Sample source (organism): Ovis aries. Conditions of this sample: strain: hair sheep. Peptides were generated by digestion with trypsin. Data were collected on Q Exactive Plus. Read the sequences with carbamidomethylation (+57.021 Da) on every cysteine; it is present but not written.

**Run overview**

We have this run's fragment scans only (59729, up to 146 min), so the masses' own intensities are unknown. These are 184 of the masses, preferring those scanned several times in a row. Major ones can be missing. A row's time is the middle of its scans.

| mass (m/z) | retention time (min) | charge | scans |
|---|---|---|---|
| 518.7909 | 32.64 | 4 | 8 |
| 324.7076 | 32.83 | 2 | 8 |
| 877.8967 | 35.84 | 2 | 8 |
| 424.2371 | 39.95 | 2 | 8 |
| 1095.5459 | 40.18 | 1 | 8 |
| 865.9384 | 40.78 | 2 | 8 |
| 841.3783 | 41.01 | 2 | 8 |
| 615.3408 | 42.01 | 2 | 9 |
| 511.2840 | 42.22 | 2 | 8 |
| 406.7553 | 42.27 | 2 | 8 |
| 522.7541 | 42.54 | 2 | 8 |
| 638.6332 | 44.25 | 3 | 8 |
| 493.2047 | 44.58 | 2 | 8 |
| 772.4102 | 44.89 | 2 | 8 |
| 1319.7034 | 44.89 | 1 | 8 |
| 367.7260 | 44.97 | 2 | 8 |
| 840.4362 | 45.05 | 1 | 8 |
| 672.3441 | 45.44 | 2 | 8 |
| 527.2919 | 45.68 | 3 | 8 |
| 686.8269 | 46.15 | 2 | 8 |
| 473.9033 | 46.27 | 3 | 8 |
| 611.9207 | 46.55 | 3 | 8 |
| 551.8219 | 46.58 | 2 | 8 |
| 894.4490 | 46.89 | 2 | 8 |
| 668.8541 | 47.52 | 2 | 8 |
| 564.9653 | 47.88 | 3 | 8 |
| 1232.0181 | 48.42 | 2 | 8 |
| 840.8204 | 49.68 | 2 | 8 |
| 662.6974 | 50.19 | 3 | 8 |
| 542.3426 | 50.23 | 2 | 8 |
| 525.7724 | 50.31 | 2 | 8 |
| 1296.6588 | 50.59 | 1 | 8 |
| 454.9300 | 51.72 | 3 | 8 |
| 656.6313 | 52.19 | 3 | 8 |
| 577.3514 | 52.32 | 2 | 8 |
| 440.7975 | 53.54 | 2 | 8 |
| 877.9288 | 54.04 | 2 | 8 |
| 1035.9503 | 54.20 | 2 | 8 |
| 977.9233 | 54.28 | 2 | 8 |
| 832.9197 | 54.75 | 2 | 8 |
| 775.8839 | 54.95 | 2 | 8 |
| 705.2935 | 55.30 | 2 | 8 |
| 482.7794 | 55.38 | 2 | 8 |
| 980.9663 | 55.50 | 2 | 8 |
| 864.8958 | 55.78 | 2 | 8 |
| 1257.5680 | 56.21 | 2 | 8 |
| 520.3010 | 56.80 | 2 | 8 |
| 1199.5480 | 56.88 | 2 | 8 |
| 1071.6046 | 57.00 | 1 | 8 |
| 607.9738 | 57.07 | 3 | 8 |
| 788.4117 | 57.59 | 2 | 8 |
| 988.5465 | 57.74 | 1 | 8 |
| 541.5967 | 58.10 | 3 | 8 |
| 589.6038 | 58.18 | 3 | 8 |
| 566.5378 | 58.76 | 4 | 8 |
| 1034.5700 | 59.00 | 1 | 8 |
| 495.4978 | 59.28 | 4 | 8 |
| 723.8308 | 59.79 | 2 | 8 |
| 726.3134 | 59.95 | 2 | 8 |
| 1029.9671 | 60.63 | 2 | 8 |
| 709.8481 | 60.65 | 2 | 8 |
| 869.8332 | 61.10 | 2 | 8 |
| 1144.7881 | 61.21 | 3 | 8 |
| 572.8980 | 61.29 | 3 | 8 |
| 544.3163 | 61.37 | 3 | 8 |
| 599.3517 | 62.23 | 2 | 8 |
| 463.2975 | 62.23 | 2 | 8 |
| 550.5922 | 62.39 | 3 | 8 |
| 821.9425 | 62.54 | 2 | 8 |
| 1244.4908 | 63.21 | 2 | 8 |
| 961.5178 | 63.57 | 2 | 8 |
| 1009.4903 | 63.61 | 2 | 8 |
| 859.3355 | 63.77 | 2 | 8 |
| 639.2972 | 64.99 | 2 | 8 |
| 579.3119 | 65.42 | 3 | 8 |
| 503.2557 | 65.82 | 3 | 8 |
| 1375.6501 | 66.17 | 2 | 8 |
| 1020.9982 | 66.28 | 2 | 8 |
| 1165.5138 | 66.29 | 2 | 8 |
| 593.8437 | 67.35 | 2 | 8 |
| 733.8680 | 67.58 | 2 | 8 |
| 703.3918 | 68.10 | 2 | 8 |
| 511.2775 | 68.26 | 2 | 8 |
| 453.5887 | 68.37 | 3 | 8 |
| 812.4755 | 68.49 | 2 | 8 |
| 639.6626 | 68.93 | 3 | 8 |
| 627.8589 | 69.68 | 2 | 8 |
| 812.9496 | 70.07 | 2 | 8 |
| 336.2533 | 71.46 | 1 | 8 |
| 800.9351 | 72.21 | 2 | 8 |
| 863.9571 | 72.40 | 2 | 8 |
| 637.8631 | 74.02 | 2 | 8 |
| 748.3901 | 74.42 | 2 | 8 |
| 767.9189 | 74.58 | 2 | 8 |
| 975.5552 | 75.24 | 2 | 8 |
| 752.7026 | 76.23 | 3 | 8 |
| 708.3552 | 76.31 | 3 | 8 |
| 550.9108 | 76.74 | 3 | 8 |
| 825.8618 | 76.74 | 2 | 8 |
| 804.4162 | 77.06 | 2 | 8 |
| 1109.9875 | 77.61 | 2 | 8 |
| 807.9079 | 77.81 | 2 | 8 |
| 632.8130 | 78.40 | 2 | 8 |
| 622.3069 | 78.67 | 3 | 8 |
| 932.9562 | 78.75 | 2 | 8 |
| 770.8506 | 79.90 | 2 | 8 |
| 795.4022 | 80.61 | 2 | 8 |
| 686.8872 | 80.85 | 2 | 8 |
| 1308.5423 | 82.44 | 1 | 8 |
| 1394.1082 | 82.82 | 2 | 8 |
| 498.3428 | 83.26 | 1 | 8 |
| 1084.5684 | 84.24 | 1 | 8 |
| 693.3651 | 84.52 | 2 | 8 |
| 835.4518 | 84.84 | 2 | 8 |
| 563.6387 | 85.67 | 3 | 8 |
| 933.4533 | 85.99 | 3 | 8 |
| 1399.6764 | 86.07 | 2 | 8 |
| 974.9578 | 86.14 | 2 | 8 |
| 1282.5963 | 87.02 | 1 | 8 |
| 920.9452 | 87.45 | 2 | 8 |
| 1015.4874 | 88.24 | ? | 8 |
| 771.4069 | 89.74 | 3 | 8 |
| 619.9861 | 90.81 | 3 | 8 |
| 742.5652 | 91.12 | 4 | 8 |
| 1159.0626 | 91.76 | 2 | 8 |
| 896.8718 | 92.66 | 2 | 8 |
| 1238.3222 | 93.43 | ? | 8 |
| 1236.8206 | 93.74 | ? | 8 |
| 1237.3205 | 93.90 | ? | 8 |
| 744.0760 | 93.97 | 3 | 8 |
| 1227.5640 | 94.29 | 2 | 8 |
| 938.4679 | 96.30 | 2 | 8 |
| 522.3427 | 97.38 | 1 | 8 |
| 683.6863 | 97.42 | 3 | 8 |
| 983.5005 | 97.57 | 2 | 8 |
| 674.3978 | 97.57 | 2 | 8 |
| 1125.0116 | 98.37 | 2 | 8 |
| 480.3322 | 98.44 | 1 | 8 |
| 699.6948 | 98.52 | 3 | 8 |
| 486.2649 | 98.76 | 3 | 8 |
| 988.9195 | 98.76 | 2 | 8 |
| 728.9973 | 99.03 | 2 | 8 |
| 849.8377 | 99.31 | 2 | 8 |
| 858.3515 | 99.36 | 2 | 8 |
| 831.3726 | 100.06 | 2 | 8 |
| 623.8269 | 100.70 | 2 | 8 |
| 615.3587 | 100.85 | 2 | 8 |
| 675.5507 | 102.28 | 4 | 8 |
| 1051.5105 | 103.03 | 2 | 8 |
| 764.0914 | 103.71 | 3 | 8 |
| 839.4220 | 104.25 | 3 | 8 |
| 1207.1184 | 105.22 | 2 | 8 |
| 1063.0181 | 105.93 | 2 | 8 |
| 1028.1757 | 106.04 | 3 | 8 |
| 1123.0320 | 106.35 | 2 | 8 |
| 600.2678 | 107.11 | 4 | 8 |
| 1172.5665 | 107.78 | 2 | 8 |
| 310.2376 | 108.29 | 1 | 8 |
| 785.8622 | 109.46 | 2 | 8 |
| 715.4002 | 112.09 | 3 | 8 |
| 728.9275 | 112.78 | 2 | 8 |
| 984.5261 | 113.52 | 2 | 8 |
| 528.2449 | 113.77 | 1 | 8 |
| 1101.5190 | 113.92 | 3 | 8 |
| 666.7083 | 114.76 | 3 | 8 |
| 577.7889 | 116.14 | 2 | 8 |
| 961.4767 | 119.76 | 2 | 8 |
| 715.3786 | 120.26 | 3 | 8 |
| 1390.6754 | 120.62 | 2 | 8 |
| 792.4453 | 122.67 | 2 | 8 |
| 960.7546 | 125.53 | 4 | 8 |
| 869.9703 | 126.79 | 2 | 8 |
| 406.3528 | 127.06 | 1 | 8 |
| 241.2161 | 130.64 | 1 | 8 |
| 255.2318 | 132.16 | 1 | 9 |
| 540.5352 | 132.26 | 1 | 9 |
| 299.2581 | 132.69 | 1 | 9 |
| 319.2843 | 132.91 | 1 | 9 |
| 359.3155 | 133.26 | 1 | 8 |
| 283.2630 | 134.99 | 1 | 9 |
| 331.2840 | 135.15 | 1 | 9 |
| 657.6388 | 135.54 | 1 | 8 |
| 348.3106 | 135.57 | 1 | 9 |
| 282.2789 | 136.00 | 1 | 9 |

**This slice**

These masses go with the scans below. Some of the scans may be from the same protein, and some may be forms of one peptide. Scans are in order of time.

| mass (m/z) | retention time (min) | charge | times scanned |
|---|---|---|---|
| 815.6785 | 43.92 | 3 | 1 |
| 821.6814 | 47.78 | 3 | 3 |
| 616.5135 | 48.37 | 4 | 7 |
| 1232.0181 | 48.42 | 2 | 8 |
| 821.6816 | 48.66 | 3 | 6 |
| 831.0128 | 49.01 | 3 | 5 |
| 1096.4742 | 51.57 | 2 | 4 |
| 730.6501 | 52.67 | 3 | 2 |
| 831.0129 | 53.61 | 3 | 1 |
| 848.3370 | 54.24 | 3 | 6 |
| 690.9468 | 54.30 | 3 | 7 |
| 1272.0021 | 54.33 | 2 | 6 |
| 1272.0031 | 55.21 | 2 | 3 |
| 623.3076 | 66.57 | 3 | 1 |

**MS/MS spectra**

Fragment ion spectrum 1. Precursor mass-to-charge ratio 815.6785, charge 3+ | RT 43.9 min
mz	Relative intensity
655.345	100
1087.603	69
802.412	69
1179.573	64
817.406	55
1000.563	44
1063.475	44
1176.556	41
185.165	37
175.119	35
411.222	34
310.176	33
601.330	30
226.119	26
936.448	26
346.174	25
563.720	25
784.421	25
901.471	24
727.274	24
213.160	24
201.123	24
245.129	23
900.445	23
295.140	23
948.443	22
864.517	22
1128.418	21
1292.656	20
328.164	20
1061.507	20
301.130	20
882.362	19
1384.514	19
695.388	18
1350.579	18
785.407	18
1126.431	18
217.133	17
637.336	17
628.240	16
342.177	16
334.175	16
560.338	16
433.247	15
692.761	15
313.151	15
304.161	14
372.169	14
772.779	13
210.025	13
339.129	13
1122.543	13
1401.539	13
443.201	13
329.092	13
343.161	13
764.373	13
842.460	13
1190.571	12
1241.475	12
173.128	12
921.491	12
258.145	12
Assignment: D(-h2o)KSSEESHEDEECVFPFTYK (85%)
Protein: Binder of sperm 1 (rsvp14, B7VBV2)
Fragment matches:
b2 226.119
b3-H2O 295.140
y2 310.176
b3 313.151
int. PFT-H2O 328.164
int. PFT 346.174
y3 411.222
b10 2+ 563.720
b11 2+ 628.240
y5-H2O 637.336
y5 655.345
b12 2+ 692.761
b13 2+ 772.779
y6 802.412
b8 882.362
y7 901.471
y8 1061.507
b10 1126.431
y9 1190.571
b12 1384.514

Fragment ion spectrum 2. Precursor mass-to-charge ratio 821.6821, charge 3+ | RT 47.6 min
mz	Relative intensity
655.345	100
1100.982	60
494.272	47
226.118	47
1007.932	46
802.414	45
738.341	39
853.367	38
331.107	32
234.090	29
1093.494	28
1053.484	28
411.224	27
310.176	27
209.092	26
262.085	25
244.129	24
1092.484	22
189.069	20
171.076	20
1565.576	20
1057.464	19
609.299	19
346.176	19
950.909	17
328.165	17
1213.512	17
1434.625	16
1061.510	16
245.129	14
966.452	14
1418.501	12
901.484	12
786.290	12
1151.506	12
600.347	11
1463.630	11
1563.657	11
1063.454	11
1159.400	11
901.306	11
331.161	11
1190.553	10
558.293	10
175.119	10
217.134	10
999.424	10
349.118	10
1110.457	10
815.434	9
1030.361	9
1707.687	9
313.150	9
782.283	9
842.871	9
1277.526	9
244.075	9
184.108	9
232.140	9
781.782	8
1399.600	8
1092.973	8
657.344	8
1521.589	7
Against scan 1, this peptide measures about 18.01 Da heavier. Recurring here: that scan's y2, y3, y5, y6, y7, y8 and y9. Moved by the same mass, divided by the ion's charge: that scan's b2 to 244.129, b3 to 331.161, b13 2+ to 781.782.
Assignment: DKSSEESHEDEECVFPFTYK (99%)
Protein: Binder of sperm 1 (rsvp14, B7VBV2)
Fragment matches:
b2-H2O 226.118
b2 244.129
y2 310.176
b3-H2O 313.150
int. PFT-H2O 328.165
b3 331.161
int. PFT 346.176
y3 411.224
y4 558.293
y5 655.345
b13 2+ 781.782
b13 2+ 13C 782.283
y6 802.414
y7 901.484
y8 1061.510
y18 2+ 1110.457
y9 1190.553
y11 1434.625
y12 1563.657
Probable co-eluting peptide: CTSVNSEREWCSLDEDYVGR (3+, m/z 821.35): y1 175.119, y2 232.140, b2 262.085, b3 349.118, y4 494.272, y5 609.299, y6 738.341, y7 853.367, y8 966.452, y9 1053.484, y10 1213.512, y11 1399.600

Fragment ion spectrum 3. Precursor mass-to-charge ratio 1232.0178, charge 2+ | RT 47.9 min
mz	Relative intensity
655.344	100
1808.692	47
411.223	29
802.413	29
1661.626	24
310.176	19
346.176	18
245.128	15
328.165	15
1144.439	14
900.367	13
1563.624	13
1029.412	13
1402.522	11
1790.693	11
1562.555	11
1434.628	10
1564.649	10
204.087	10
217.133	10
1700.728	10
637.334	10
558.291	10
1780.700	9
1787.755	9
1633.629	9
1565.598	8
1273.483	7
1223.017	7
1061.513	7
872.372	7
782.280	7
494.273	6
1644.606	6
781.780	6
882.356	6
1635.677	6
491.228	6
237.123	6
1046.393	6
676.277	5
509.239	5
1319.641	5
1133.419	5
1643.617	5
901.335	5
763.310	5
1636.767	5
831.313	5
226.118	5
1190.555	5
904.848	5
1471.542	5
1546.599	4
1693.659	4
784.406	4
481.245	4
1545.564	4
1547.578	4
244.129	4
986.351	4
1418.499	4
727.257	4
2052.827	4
Same neutral mass as scan 2, in a different charge state and at about the same time. The peaks in common include scan 2's y2, y3, y4, y5, y6, y8, y9 and y11.
Assignment: DKSSEESHEDEECVFPFTYK (98%)
Protein: Binder of sperm 1 (rsvp14, B7VBV2)
Fragment matches:
int. FP-CO 217.133
b2-H2O 226.118
b2 244.129
int. FP 245.128
y2 310.176
int. PFT-H2O 328.165
int. PFT 346.176
y3 411.223
int. PFTY 509.239
y4 558.291
y5-H2O 637.334
y5 655.344
b6 676.277
b7 763.310
b13 2+ 781.780
b13 2+ 13C 782.280
y6-H2O 784.406
y6 802.413
b14 2+ 831.313
a8 872.372
b8-H2O 882.356
b8 900.367
b15 2+ 904.848
b9 1029.412
y8 1061.513
b10 1144.439
y9 1190.555
parent-H2O 2+ 1223.017
b11 1273.483
b12 1402.522
y11 1434.628
b13 1562.555
a14 1633.629
b14-H2O 1643.617
b14-NH3 1644.606
b14 1661.626
y13 1700.728
a15 1780.700
y14 1787.755
b15-H2O 1790.693
b15 1808.692
b17 2052.827

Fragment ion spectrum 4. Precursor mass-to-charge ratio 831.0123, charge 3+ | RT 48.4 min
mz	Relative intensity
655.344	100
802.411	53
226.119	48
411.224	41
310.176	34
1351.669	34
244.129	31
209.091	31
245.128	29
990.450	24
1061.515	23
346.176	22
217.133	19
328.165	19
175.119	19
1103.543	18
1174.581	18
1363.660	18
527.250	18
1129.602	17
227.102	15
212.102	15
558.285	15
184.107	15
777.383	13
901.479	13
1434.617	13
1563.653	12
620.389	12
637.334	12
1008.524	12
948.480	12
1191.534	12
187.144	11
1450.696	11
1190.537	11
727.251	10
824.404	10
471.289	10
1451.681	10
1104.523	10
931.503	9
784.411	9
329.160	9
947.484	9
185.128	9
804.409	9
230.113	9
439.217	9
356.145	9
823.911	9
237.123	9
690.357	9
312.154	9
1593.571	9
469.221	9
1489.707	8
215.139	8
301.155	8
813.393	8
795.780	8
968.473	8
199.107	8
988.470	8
Assignment: DKSS(fo)EESHEDEECVFPFTYK (30%); DKS(fo)SEESHEDEECVFPFTYK (30%); DKSSEES(fo)HEDEECVFPFTYK (30%)
Protein: Binder of sperm 1 (rsvp14, B7VBV2)
Fragment matches, assuming the first:
int. FP-CO 217.133
b2-H2O 226.119
b2-NH3 227.102
b2 244.129
int. FP 245.128
y2 310.176
int. PFT-H2O 328.165
int. PFT 346.176
y3 411.224
y4 558.285
y5-H2O 637.334
y5 655.344
y6-H2O 784.411
b13 2+ 795.780
y6 802.411
y7 901.479
y8 1061.515
y9 1190.537
y9 13C 1191.534
y11 1434.617
y12 1563.653

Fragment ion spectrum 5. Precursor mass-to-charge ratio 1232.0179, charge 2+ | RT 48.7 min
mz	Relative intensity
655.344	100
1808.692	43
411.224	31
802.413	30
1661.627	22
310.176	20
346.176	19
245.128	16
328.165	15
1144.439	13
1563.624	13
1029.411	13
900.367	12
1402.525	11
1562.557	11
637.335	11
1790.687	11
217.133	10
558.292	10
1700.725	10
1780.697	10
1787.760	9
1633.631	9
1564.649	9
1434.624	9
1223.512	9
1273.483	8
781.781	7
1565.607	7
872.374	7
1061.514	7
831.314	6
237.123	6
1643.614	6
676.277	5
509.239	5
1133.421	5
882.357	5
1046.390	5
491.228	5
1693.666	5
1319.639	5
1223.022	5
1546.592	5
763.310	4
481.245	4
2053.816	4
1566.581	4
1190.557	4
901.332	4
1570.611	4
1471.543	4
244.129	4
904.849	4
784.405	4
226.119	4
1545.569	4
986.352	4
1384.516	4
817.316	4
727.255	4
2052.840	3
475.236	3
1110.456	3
Same precursor as scan 3. Shared peaks include scan 3's y4, y5, y6, y8, y9, y11, y13 and y14.
Assignment: DKSSEESHEDEECVFPFTYK (99%)
Protein: Binder of sperm 1 (rsvp14, B7VBV2)
Fragment matches:
int. FP-CO 217.133
b2-H2O 226.119
b2 244.129
int. FP 245.128
y2 310.176
int. PFT-H2O 328.165
int. PFT 346.176
y3 411.224
int. PFTY 509.239
y4 558.292
y5-H2O 637.335
y5 655.344
b6 676.277
b7 763.310
b13 2+ 781.781
y6-H2O 784.405
y6 802.413
b14 2+ 831.314
a8 872.374
b8-H2O 882.357
b8 900.367
b15 2+ 904.849
b9 1029.411
y8 1061.514
y18 2+ 1110.456
b10 1144.439
y9 1190.557
parent-H2O 2+ 1223.022
parent-NH3 2+ 1223.512
b11 1273.483
b12-H2O 1384.516
b12 1402.525
y11 1434.624
b13 1562.557
a14 1633.631
b14-H2O 1643.614
b14 1661.627
y13 1700.725
a15 1780.697
y14 1787.760
b15-H2O 1790.687
b15 1808.692

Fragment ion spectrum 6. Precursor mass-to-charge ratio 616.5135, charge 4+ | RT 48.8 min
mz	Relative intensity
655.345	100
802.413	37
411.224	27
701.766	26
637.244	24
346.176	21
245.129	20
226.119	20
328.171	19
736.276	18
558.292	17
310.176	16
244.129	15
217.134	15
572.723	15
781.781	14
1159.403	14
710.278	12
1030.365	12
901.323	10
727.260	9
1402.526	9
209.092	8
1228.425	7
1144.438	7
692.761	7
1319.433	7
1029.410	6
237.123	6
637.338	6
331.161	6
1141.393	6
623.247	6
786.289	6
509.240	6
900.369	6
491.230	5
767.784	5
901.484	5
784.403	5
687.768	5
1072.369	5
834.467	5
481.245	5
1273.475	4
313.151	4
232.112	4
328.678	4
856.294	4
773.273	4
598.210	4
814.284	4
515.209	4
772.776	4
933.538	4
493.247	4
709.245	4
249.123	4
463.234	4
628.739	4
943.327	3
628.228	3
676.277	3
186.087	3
Same neutral mass as scan 2, in a different charge state. Recurring here: scan 2's b3, b13 2+, y2, y3, y4, y5, y6 and y7.
Assignment: DKSSEESHEDEECVFPFTYK (99%)
Protein: Binder of sperm 1 (rsvp14, B7VBV2)
Fragment matches:
int. FP-CO 217.134
b2-H2O 226.119
b2 244.129
int. FP 245.129
int. FT 249.123
y2 310.176
b3-H2O 313.151
b3 331.161
int. PFT 346.176
y3 411.224
int. FPFT 493.247
int. PFTY 509.240
b9 2+ 515.209
y4 558.292
b10 2+ 572.723
b11 2+ 637.244
y5-H2O 637.338
y5 655.345
b6 676.277
b12-H2O 2+ 692.761
b12 2+ 701.766
b13-H2O 2+ 772.776
b13-NH3 2+ 773.273
b13 2+ 781.781
y6-H2O 784.403
y6 802.413
b8 900.369
y7 901.484
b9 1029.410
b10 1144.438
b11 1273.475
b12 1402.526

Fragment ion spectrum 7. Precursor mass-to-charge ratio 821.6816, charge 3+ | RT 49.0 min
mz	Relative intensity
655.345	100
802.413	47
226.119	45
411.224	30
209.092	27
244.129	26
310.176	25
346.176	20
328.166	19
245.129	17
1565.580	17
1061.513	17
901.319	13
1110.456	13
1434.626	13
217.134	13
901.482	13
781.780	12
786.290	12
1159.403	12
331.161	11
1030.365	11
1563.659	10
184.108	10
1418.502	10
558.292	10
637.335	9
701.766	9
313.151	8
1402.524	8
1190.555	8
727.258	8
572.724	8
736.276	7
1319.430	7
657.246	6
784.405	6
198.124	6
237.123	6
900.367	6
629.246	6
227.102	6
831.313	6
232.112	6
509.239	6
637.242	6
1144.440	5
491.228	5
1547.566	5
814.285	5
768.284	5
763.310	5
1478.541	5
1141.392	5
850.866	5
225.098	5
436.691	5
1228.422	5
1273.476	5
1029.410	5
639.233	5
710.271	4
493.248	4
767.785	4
The same precursor as scan 2. Recurring here: scan 2's y5, y6, y7, y8, y9, y11, y12 and y18 2+.
Assignment: DKSSEESHEDEECVFPFTYK (99%)
Protein: Binder of sperm 1 (rsvp14, B7VBV2)
Fragment matches:
int. FP-CO 217.134
int. SH 225.098
b2-H2O 226.119
b2-NH3 227.102
b2 244.129
int. FP 245.129
y2 310.176
b3-H2O 313.151
int. PFT-H2O 328.166
b3 331.161
int. PFT 346.176
y3 411.224
int. FPFT 493.248
int. PFTY 509.239
y4 558.292
b10 2+ 572.724
b11 2+ 637.242
y5-H2O 637.335
y5 655.345
b12 2+ 701.766
b7 763.310
b13 2+ 781.780
y6-H2O 784.405
y6 802.413
b14 2+ 831.313
y13 2+ 850.866
b8 900.367
y7 901.482
b9 1029.410
y8 1061.513
y18 2+ 1110.456
b10 1144.440
y9 1190.555
b11 1273.476
b12 1402.524
y11 1434.626
y12 1563.659

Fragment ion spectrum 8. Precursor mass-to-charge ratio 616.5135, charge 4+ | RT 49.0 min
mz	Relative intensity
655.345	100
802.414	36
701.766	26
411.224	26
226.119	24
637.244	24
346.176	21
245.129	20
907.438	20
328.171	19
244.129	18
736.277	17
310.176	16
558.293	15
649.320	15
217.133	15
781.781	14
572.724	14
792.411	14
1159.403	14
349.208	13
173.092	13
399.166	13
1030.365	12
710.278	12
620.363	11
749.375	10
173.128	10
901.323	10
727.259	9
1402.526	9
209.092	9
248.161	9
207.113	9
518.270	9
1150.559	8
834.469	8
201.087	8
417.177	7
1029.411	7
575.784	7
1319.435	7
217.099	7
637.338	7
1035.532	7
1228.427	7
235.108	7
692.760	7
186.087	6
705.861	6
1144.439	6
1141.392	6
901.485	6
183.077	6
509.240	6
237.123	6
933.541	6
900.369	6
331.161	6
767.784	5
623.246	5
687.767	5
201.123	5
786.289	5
Same precursor as scan 6 and at about the same time. Recurring here: scan 6's b12 2+, b13 2+, y2, y3, y4, y5, y6 and y7.
Assignment: DKSSEESHEDEECVFPFTYK (99%)
Protein: Binder of sperm 1 (rsvp14, B7VBV2)
Fragment matches:
b4-NH3 2+ 201.087
int. FP-CO 217.133
b2-H2O 226.119
b2 244.129
int. FP 245.129
y2 310.176
b3 331.161
int. PFT 346.176
y3 411.224
int. PFTY 509.240
y4 558.293
b10 2+ 572.724
b11 2+ 637.244
y5-H2O 637.338
y5 655.345
b12-H2O 2+ 692.760
b12 2+ 701.766
b13 2+ 781.781
y6 802.414
b8 900.369
y7 901.485
b9 1029.411
b10 1144.439
b12 1402.526
Probable co-eluting peptide: EAFSLFDKDGDGTITTK (3+, m/z 615.64): y2 248.161, y3 349.208, y6 620.363, y8 792.411, y9 907.438, y10 1035.532, y11 1150.559

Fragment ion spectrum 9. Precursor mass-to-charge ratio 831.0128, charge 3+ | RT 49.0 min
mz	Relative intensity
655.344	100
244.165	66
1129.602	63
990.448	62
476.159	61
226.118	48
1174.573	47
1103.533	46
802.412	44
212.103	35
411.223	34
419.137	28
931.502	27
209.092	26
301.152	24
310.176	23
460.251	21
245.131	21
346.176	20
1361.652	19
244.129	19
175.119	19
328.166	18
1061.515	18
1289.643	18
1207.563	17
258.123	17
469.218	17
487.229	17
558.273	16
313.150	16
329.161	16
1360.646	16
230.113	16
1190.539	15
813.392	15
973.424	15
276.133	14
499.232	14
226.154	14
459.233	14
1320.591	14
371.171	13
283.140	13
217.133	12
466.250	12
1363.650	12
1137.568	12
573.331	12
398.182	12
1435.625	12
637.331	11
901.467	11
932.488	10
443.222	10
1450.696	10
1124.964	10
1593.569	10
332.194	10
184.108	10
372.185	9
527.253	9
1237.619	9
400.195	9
Assignment: DKSSEES(fo)HEDEECVFPFTYK (15%); DKSS(fo)EESHEDEECVFPFTYK (15%)
Protein: Binder of sperm 1 (rsvp14, B7VBV2), if the peptide is right
Fragment matches, assuming the first:
b2-H2O 226.118
b2 244.129
y2 310.176
b3-H2O 313.150
int. PFT-H2O 328.166
int. PFT 346.176
y3 411.223
y5-H2O 637.331
y5 655.344
y6 802.412
y8 1061.515

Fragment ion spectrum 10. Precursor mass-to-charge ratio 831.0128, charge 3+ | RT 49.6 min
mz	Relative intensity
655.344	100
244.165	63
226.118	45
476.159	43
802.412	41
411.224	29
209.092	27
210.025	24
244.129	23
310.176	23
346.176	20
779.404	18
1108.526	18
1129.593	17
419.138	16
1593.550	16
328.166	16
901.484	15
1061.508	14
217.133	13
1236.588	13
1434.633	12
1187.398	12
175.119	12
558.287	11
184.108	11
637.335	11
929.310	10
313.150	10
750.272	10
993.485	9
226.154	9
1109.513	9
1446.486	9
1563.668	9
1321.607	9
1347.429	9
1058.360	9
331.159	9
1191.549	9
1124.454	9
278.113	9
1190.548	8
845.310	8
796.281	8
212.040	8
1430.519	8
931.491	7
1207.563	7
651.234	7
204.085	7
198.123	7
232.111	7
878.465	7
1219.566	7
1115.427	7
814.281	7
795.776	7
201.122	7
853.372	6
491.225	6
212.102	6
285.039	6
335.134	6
Assignment: DKSS(fo)EESHEDEECVFPFTYK (45%); DKSSEES(fo)HEDEECVFPFTYK (45%)
Protein: Binder of sperm 1 (rsvp14, B7VBV2)
Fragment matches, assuming the first:
b2-H2O 226.118
b2 244.129
y2 310.176
b3-H2O 313.150
int. PFT-H2O 328.166
b3 331.159
int. PFT 346.176
y3 411.224
y4 558.287
y5-H2O 637.335
b11 2+ 651.234
y5 655.344
b13 2+ 795.776
b13 2+ 13C 796.281
y6 802.412
b14 2+ 845.310
y7 901.484
y8 1061.508
y18 2+ 1124.454
y9 1190.548
y9 13C 1191.549
b12 1430.519
y11 1434.633
y12 1563.668

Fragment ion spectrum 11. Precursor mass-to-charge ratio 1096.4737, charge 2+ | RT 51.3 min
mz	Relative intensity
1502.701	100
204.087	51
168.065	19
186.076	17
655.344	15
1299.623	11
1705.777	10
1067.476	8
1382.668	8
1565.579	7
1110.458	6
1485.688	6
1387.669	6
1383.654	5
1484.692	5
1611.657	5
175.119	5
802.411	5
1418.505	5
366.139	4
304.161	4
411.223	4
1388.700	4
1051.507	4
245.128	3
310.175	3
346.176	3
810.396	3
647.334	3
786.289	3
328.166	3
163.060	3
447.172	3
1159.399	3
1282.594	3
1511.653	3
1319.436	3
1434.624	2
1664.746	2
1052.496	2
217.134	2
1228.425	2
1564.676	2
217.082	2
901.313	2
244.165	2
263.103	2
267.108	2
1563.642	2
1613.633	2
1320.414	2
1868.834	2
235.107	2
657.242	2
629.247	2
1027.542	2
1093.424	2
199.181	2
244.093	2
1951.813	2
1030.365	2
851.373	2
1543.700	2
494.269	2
Assignment: SSEVSHEDEECVFPFTYK picked at isotope +2 (75%)
Protein: a variant or close relative of Binder of sperm 1 (rsvp14, B7VBV2), if the peptide is right
Fragment matches:
y2 310.175
y3 411.223
y5 655.344
y6 802.411
y11 1434.624

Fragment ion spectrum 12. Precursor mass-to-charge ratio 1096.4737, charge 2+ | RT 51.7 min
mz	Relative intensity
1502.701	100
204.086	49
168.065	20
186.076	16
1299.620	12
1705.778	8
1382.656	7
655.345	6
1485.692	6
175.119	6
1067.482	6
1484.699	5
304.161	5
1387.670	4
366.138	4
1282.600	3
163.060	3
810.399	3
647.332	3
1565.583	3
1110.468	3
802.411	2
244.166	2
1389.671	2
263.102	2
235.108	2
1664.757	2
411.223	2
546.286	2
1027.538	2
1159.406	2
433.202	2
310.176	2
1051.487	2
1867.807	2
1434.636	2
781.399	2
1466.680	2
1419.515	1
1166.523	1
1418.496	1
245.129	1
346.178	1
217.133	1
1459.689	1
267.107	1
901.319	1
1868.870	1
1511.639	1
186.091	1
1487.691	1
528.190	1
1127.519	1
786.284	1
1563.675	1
Assignment: SSEVSHEDEECVFPFTYK picked at isotope +2 (80%)
Protein: a variant or close relative of Binder of sperm 1 (rsvp14, B7VBV2), if the peptide is right
Fragment matches:
y2 310.176
y3 411.223
y5 655.345
y6 802.411
y11 1434.636
y12 1563.675

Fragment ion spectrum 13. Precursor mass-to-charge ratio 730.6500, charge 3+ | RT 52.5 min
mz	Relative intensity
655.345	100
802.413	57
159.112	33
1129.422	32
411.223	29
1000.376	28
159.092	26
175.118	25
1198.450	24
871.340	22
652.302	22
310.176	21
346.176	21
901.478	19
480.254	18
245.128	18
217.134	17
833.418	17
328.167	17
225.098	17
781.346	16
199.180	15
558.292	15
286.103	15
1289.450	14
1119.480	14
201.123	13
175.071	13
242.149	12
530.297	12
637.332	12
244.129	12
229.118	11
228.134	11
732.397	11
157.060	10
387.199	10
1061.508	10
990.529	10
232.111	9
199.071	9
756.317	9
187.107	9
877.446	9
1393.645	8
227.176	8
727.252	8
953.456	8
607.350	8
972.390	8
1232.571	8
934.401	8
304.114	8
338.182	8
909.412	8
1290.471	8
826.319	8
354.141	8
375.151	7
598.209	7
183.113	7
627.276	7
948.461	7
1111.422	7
Assignment: SSEVSHEDEECVFPFTYK (99%)
Protein: a variant or close relative of Binder of sperm 1 (rsvp14, B7VBV2)
Fragment matches:
b2-H2O 157.060
int. VS-CO 159.112
b2 175.071
int. VS 187.107
int. EV-CO 201.123
int. FP-CO 217.134
int. SH 225.098
int. EV 229.118
int. FP 245.128
b3-H2O 286.103
b3 304.114
y2 310.176
int. PFT-H2O 328.167
int. PFT 346.176
int. SHE 354.141
y3 411.223
y4 558.292
b6 627.276
y5-H2O 637.332
y5 655.345
b7 756.317
y6 802.413
b8 871.340
y7 901.478
a9 972.390
b9 1000.376
y8 1061.508
b10-H2O 1111.422
b10 1129.422
b11 1289.450

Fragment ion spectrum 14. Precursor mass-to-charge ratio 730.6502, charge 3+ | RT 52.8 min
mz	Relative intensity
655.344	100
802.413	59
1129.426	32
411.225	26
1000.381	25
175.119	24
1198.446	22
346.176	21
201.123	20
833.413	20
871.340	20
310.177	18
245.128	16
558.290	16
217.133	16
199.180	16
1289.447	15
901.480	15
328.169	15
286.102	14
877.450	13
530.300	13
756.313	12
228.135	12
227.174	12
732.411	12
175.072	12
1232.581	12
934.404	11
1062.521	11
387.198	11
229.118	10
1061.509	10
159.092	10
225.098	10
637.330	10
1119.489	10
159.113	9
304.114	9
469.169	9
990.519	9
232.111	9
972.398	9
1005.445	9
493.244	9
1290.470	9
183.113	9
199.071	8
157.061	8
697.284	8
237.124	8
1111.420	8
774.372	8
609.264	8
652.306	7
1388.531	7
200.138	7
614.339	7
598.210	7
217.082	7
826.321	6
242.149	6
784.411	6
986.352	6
Same precursor as scan 13 and at about the same time. The peaks in common include that scan's b11, y2, y3, y4, y5, y6, y7 and y8.
Assignment: SSEVSHEDEECVFPFTYK (99%)
Protein: a variant or close relative of Binder of sperm 1 (rsvp14, B7VBV2)
Fragment matches:
b2-H2O 157.061
b2 175.072
int. SE-H2O 199.071
int. EV-CO 201.123
int. SE 217.082
int. FP-CO 217.133
int. SH 225.098
int. EV 229.118
int. FP 245.128
b3-H2O 286.102
b3 304.114
y2 310.177
int. PFT 346.176
y3 411.225
int. SHED 469.169
int. FPFT 493.244
y4 558.290
b6-H2O 609.264
y5-H2O 637.330
y5 655.344
b7 756.313
y6-H2O 784.411
y6 802.413
b8 871.340
y7 901.480
b9 1000.381
y8 1061.509
y8 13C 1062.521
b10-H2O 1111.420
b10 1129.426
b11 1289.447
b12 1388.531

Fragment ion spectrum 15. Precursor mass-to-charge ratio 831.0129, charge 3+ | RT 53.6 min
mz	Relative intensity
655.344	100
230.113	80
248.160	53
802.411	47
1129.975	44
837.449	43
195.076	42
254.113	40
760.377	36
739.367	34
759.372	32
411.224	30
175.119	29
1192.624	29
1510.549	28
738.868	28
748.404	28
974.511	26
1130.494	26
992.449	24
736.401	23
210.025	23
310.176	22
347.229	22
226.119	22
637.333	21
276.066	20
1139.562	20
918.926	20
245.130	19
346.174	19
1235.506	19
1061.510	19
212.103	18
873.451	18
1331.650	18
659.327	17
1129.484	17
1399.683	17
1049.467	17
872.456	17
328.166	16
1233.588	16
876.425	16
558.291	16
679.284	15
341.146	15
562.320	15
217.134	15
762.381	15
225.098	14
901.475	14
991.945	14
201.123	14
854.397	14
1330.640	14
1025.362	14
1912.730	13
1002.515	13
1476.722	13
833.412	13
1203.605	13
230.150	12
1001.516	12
Assignment: DKS(fo)SEESHEDEECVFPFTYK (15%); DK(fo)SSEESHEDEECVFPFTYK (10%); (fo)-DKSSEESHEDEECVFPFTYK (5%)
Protein: Binder of sperm 1 (rsvp14, B7VBV2), if the peptide is right
Fragment matches, assuming the first:
b2-H2O 226.119
y2 310.176
b3-H2O 341.146
y3 411.224
y4 558.291
y5-H2O 637.333
y5 655.344
y6 802.411
y7 901.475
y8 1061.510

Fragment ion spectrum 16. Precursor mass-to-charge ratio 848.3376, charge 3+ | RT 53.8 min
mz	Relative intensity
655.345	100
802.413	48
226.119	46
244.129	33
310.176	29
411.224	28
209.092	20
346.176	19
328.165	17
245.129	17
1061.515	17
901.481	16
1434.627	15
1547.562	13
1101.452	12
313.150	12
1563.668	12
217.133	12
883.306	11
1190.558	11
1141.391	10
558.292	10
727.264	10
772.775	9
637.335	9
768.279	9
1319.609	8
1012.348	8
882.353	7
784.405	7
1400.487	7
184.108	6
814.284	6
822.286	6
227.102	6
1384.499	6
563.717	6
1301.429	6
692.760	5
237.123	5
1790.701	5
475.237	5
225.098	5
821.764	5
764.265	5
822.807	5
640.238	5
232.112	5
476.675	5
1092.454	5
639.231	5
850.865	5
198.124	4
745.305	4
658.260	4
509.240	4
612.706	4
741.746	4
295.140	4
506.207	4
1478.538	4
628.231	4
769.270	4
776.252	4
Compared with scan 6, this peptide measures about 79.97 Da heavier. Recurring here: scan 6's b2, y2, y3, y4, y5, y6 and y7. Moved by the same mass, divided by the ion's charge: that scan's b10 2+ to 612.706, b12 2+ to 741.746, b13 2+ to 821.764.
Assignment: DKS(ph)SEESHEDEECVFPFTYK (55%); DKSS(ph)EESHEDEECVFPFTYK (25%); DKSSEES(ph)HEDEECVFPFTYK (20%)
Protein: Binder of sperm 1 (rsvp14, B7VBV2)
Fragment matches, assuming the first:
int. FP-CO 217.133
int. SH 225.098
b2-H2O 226.119
b2-NH3 227.102
b2 244.129
int. FP 245.129
y2 310.176
b3-H3PO4 313.150
int. PFT-H2O 328.165
int. PFT 346.176
y3 411.224
b9-H3PO4 2+ 506.207
int. PFTY 509.240
y4 558.292
b10-H3PO4 2+ 563.717
b10 2+ 612.706
y5-H2O 637.335
y5 655.345
b12-H3PO4 2+ 692.760
b12 2+ 741.746
b7-H3PO4 745.305
b13-H3PO4 2+ 772.775
y6-H2O 784.405
y6 802.413
b13 2+ 821.764
y13 2+ 850.865
b8-H3PO4 882.353
y7 901.481
y8 1061.515
y18-H3PO4 2+ 1101.452
y9 1190.558
y10 1319.609
y11 1434.627
y12 1563.668

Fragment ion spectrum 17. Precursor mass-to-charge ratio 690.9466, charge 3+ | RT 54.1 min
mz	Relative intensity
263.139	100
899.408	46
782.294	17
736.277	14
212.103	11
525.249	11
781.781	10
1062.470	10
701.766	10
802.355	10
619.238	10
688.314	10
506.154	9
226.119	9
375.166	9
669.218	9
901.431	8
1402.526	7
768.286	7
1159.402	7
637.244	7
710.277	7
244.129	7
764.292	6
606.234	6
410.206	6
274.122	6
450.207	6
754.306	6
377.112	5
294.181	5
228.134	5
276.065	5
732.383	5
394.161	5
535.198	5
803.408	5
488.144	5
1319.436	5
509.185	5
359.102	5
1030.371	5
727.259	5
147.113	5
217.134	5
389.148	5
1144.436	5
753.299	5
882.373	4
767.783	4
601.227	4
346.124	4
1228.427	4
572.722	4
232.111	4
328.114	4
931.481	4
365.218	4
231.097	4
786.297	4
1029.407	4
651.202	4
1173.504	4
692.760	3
Against scan 3, the neutral mass is about 392.20 Da lighter. The peaks in common include that scan's b2, b9, b10, b12 and b13 2+. Moved by the same mass: that scan's y5 to 263.139 (y2 here), y6 to 410.206 (y3 here).
Assignment: DKSSEESHEDEECVFPF (99%)
Protein: Binder of sperm 1 (rsvp14, B7VBV2)
Fragment matches:
b2-H2O 226.119
b2 244.129
y2 263.139
b5 2+ 274.122
int. SEE-H2O 328.114
int. SEE 346.124
int. ECV 389.148
y3 410.206
b10 2+ 572.722
b11 2+ 637.244
b12-H2O 2+ 692.760
b12 2+ 701.766
b13 2+ 781.781
b9 1029.407
b10 1144.436
b12 1402.526

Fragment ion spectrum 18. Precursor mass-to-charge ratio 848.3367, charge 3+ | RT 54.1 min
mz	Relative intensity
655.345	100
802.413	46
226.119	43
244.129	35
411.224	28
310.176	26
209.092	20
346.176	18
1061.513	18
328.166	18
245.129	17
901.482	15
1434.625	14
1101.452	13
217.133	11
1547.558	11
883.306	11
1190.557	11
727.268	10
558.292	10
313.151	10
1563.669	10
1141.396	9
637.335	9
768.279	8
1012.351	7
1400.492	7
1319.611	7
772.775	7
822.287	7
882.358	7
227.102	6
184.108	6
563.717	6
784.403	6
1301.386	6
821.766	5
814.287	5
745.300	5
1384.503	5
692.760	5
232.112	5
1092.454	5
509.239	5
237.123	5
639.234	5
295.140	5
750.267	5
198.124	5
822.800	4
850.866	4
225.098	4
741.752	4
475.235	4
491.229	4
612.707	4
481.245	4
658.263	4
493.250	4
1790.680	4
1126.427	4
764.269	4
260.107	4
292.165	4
Against scan 6, the neutral mass is about 79.96 Da heavier. The peaks in common include scan 6's b2, y2, y3, y4, y5, y6 and y7. Shifted by that mass, divided by the ion's charge: that scan's b10 2+ to 612.707, b12 2+ to 741.752, b13 2+ to 821.766.
Assignment: DKS(ph)SEESHEDEECVFPFTYK (50%); DKSS(ph)EESHEDEECVFPFTYK (30%); DKSSEES(ph)HEDEECVFPFTYK (15%)
Protein: Binder of sperm 1 (rsvp14, B7VBV2)
Fragment matches, assuming the first:
int. FP-CO 217.133
int. SH 225.098
b2-H2O 226.119
b2-NH3 227.102
int. CV-CO 232.112
b2 244.129
int. FP 245.129
int. CV 260.107
y2-H2O 292.165
y2 310.176
b3-H3PO4 313.151
int. PFT-H2O 328.166
int. PFT 346.176
y3 411.224
int. PFTY 509.239
y4 558.292
b10-H3PO4 2+ 563.717
b10 2+ 612.707
y5-H2O 637.335
y5 655.345
b6-H3PO4 658.263
b12-H3PO4 2+ 692.760
b12 2+ 741.752
b7-H3PO4 745.300
b13-H3PO4 2+ 772.775
y6-H2O 784.403
y6 802.413
b13 2+ 821.766
y13 2+ 850.866
b8-H3PO4 882.358
y7 901.482
y8 1061.513
y18-H3PO4 2+ 1101.452
b10-H3PO4 1126.427
y9 1190.557
b12-H3PO4 1384.503
y11 1434.625
y12 1563.669
b15-H3PO4 1790.680

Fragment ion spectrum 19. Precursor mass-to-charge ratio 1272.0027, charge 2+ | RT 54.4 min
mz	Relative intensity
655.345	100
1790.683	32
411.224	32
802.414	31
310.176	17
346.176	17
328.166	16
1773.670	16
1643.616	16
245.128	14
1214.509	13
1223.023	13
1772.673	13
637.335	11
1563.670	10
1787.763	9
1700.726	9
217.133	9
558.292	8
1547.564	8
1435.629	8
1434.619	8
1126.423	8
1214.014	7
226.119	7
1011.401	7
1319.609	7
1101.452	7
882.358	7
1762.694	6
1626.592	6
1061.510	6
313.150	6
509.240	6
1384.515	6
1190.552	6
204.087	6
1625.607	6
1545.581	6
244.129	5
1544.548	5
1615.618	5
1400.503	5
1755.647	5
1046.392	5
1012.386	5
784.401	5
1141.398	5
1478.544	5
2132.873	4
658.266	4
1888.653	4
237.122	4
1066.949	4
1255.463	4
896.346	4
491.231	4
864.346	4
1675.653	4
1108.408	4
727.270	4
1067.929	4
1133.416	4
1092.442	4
Compared with scan 6, the neutral mass is about 79.97 Da heavier. The peaks in common include scan 6's b2, y2, y3, y4, y5 and y6.
Assignment: DKS(ph)SEESHEDEECVFPFTYK (98%)
Protein: Binder of sperm 1 (rsvp14, B7VBV2)
Fragment matches:
int. FP-CO 217.133
b2-H2O 226.119
b2 244.129
int. FP 245.128
y2 310.176
b3-H3PO4 313.150
int. PFT-H2O 328.166
int. PFT 346.176
y3 411.224
int. PFTY 509.240
y4 558.292
y5-H2O 637.335
y5 655.345
b6-H3PO4 658.266
y6-H2O 784.401
y6 802.414
b8-H3PO4 882.358
b9-H3PO4 1011.401
y8 1061.510
y17 2+ 1066.949
y18-H3PO4 2+ 1101.452
b18-H2O 2+ 1108.408
b10-H3PO4 1126.423
y9 1190.552
parent-H3PO4 2+ 1223.023
b11-H3PO4 1255.463
y10 1319.609
b12-H3PO4 1384.515
y11 1434.619
y11 13C 1435.629
b13-H3PO4 1544.548
y12 1563.670
b14-H3PO4 1643.616
y13 1700.726
y14 1787.763
b15-H3PO4 1790.683
b15 1888.653
y17 2132.873

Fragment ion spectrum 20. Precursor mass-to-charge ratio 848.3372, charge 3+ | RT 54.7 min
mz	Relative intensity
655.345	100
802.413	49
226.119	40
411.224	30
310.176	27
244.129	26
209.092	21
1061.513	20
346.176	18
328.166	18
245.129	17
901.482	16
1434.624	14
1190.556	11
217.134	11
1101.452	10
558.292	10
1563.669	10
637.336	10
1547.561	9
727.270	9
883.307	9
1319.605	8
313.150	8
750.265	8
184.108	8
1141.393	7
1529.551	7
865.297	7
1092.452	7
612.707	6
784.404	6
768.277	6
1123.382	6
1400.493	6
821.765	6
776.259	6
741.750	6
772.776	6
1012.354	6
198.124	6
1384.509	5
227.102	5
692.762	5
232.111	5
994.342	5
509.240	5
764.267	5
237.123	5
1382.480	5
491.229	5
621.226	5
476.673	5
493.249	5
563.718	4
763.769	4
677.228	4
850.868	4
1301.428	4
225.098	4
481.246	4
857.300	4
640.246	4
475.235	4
Assignment: DKS(ph)SEESHEDEECVFPFTYK (45%); DKSSEES(ph)HEDEECVFPFTYK (35%); DKSS(ph)EESHEDEECVFPFTYK (20%)
Protein: Binder of sperm 1 (rsvp14, B7VBV2)
Fragment matches, assuming the first:
int. FP-CO 217.134
int. SH 225.098
b2-H2O 226.119
b2-NH3 227.102
b2 244.129
int. FP 245.129
y2 310.176
b3-H3PO4 313.150
int. PFT-H2O 328.166
int. PFT 346.176
y3 411.224
int. PFTY 509.240
y4 558.292
b10-H3PO4 2+ 563.718
b10 2+ 612.707
y5-H2O 637.336
y5 655.345
b11 2+ 677.228
b12-H3PO4 2+ 692.762
b12 2+ 741.750
b13-H3PO4 2+ 772.776
y6-H2O 784.404
y6 802.413
b13 2+ 821.765
y13 2+ 850.868
y7 901.482
y8 1061.513
y18-H3PO4 2+ 1101.452
y9 1190.556
y10 1319.605
b12-H3PO4 1384.509
y11 1434.624
y12 1563.669

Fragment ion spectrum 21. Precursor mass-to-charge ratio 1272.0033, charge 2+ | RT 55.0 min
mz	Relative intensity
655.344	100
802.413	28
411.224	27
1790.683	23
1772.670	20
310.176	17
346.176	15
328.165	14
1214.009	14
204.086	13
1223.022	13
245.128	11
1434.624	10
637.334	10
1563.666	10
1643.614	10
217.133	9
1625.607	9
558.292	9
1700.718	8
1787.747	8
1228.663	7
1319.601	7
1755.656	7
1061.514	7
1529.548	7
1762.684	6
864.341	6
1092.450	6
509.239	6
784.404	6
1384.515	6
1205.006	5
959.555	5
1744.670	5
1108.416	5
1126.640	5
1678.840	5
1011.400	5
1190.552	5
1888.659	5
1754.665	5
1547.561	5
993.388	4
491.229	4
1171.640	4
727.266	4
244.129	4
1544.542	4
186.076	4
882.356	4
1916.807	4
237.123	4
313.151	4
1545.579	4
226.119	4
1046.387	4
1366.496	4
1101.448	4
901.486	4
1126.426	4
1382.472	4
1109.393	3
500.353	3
Same precursor as scan 19. The peaks in common include scan 19's y6, y8, y9, y10, y11, y12, y13 and y14.
Assignment: DKS(ph)SEESHEDEECVFPFTYK (80%); DKSS(ph)EESHEDEECVFPFTYK (15%)
Protein: Binder of sperm 1 (rsvp14, B7VBV2)
Fragment matches, assuming the first:
int. FP-CO 217.133
b2-H2O 226.119
b2 244.129
int. FP 245.128
y2 310.176
b3-H3PO4 313.151
int. PFT-H2O 328.165
int. PFT 346.176
y3 411.224
int. PFTY 509.239
y4 558.292
y5-H2O 637.334
y5 655.344
y6-H2O 784.404
y6 802.413
b8-H3PO4 882.356
y7 901.486
b9-H3PO4 1011.400
y8 1061.514
y18-H3PO4 2+ 1101.448
b18-H2O 2+ 1108.416
b10-H3PO4 1126.426
y9 1190.552
parent-H3PO4 2+ 1223.022
y10 1319.601
b12-H3PO4 1384.515
y11 1434.624
b13-H3PO4 1544.542
y12 1563.666
b14-H3PO4 1643.614
y13 1700.718
y14 1787.747
b15-H3PO4 1790.683
b15 1888.659
y15 1916.807

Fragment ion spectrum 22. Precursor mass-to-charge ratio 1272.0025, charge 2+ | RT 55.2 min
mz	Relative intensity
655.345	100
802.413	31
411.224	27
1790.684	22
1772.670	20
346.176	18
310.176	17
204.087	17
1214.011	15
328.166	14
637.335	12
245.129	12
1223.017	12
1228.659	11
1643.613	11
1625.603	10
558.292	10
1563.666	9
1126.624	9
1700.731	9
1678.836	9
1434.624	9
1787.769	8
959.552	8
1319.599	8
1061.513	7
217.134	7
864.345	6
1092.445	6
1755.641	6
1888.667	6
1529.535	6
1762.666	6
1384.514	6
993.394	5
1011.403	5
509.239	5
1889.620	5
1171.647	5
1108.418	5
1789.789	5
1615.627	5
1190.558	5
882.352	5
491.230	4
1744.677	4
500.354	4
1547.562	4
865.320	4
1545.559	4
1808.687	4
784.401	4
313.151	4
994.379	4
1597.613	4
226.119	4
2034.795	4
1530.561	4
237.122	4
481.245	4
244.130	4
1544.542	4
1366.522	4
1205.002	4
Same precursor as scan 19. The peaks in common include that scan's y6, y8, y9, y10, y11, y12, y13 and y14.
Assignment: DKS(ph)SEESHEDEECVFPFTYK (70%); DKSS(ph)EESHEDEECVFPFTYK (25%)
Protein: Binder of sperm 1 (rsvp14, B7VBV2)
Fragment matches, assuming the first:
int. FP-CO 217.134
b2-H2O 226.119
b2 244.130
int. FP 245.129
y2 310.176
b3-H3PO4 313.151
int. PFT-H2O 328.166
int. PFT 346.176
y3 411.224
int. PFTY 509.239
y4 558.292
y5-H2O 637.335
y5 655.345
y6-H2O 784.401
y6 802.413
b8-H3PO4 882.352
b9-H3PO4 1011.403
y8 1061.513
b18-H2O 2+ 1108.418
y9 1190.558
parent-H3PO4 2+ 1223.017
y10 1319.599
b12-H3PO4 1384.514
y11 1434.624
b13-H3PO4 1544.542
y12 1563.666
b14-H3PO4 1643.613
y13 1700.731
y14 1787.769
b15-H3PO4 1790.684
b15 1888.667
b17-H3PO4 2034.795

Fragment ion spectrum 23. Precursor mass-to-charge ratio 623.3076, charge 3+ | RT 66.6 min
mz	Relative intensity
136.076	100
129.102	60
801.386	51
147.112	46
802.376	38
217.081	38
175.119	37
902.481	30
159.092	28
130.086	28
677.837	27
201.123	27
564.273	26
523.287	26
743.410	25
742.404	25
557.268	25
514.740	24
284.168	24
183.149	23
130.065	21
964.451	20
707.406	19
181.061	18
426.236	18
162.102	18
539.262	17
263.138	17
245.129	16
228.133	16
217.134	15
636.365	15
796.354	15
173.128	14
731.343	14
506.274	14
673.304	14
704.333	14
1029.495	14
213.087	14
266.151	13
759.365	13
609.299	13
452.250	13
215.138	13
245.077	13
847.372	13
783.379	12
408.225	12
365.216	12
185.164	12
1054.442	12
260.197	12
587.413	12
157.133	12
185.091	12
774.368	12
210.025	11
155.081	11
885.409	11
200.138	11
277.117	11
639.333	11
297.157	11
Assignment: KGETEWATEEALASFAK (99%)
Protein: ATPase phospholipid transporting 8B3 (ATP8B3, A0AC11C7H4)
Fragment matches:
y1-H2O 129.102
y1-NH3 130.086
y1 147.112
immonium W 159.092
y2-H2O 200.138
y2-NH3 201.123
b3-H2O 297.157
y3 365.216
y4 452.250
y5 523.287
y6 636.365
b12 2+ 673.304
y7 707.406
b6 731.343
b7 802.376
b8-H2O 885.409

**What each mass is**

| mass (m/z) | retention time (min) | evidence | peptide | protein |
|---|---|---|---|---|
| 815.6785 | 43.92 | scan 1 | D(-h2o)KSSEESHEDEECVFPFTYK | rsvp14 |
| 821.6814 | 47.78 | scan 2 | DKSSEESHEDEECVFPFTYK | rsvp14 |
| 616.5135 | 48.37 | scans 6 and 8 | DKSSEESHEDEECVFPFTYK | rsvp14 |
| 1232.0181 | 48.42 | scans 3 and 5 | DKSSEESHEDEECVFPFTYK | rsvp14 |
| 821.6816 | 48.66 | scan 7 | DKSSEESHEDEECVFPFTYK | rsvp14 |
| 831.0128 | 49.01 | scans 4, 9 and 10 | DKSS(fo)EESHEDEECVFPFTYK (site uncertain) | rsvp14 |
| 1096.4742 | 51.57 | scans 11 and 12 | SSEVSHEDEECVFPFTYK picked at isotope +2 (uncertain) | a variant or close relative of rsvp14, if the peptide is right |
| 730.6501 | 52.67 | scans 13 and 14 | SSEVSHEDEECVFPFTYK | a variant or close relative of rsvp14 |
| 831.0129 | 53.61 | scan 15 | DKS(fo)SEESHEDEECVFPFTYK (only a guess) | rsvp14, if the peptide is right |
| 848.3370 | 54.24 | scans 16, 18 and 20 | DKS(ph)SEESHEDEECVFPFTYK (site uncertain) | rsvp14 |
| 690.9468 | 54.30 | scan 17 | DKSSEESHEDEECVFPF | rsvp14 |
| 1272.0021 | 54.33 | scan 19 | DKS(ph)SEESHEDEECVFPFTYK | rsvp14 |
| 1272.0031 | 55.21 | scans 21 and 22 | DKS(ph)SEESHEDEECVFPFTYK (site uncertain) | rsvp14 |
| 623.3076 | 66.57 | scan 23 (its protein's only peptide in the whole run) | KGETEWATEEALASFAK | ATP8B3 (rests on one peptide) |

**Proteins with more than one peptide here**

- Scans 1, 2, 3, 4, 5, 6, 7, 8, 10, 13, 14, 16, 17, 18, 19, 20, 21 and 22: 3 peptides of Binder of sperm 1 (rsvp14, B7VBV2) or of its close relatives. Scans 9, 11, 12 and 15 may belong here too.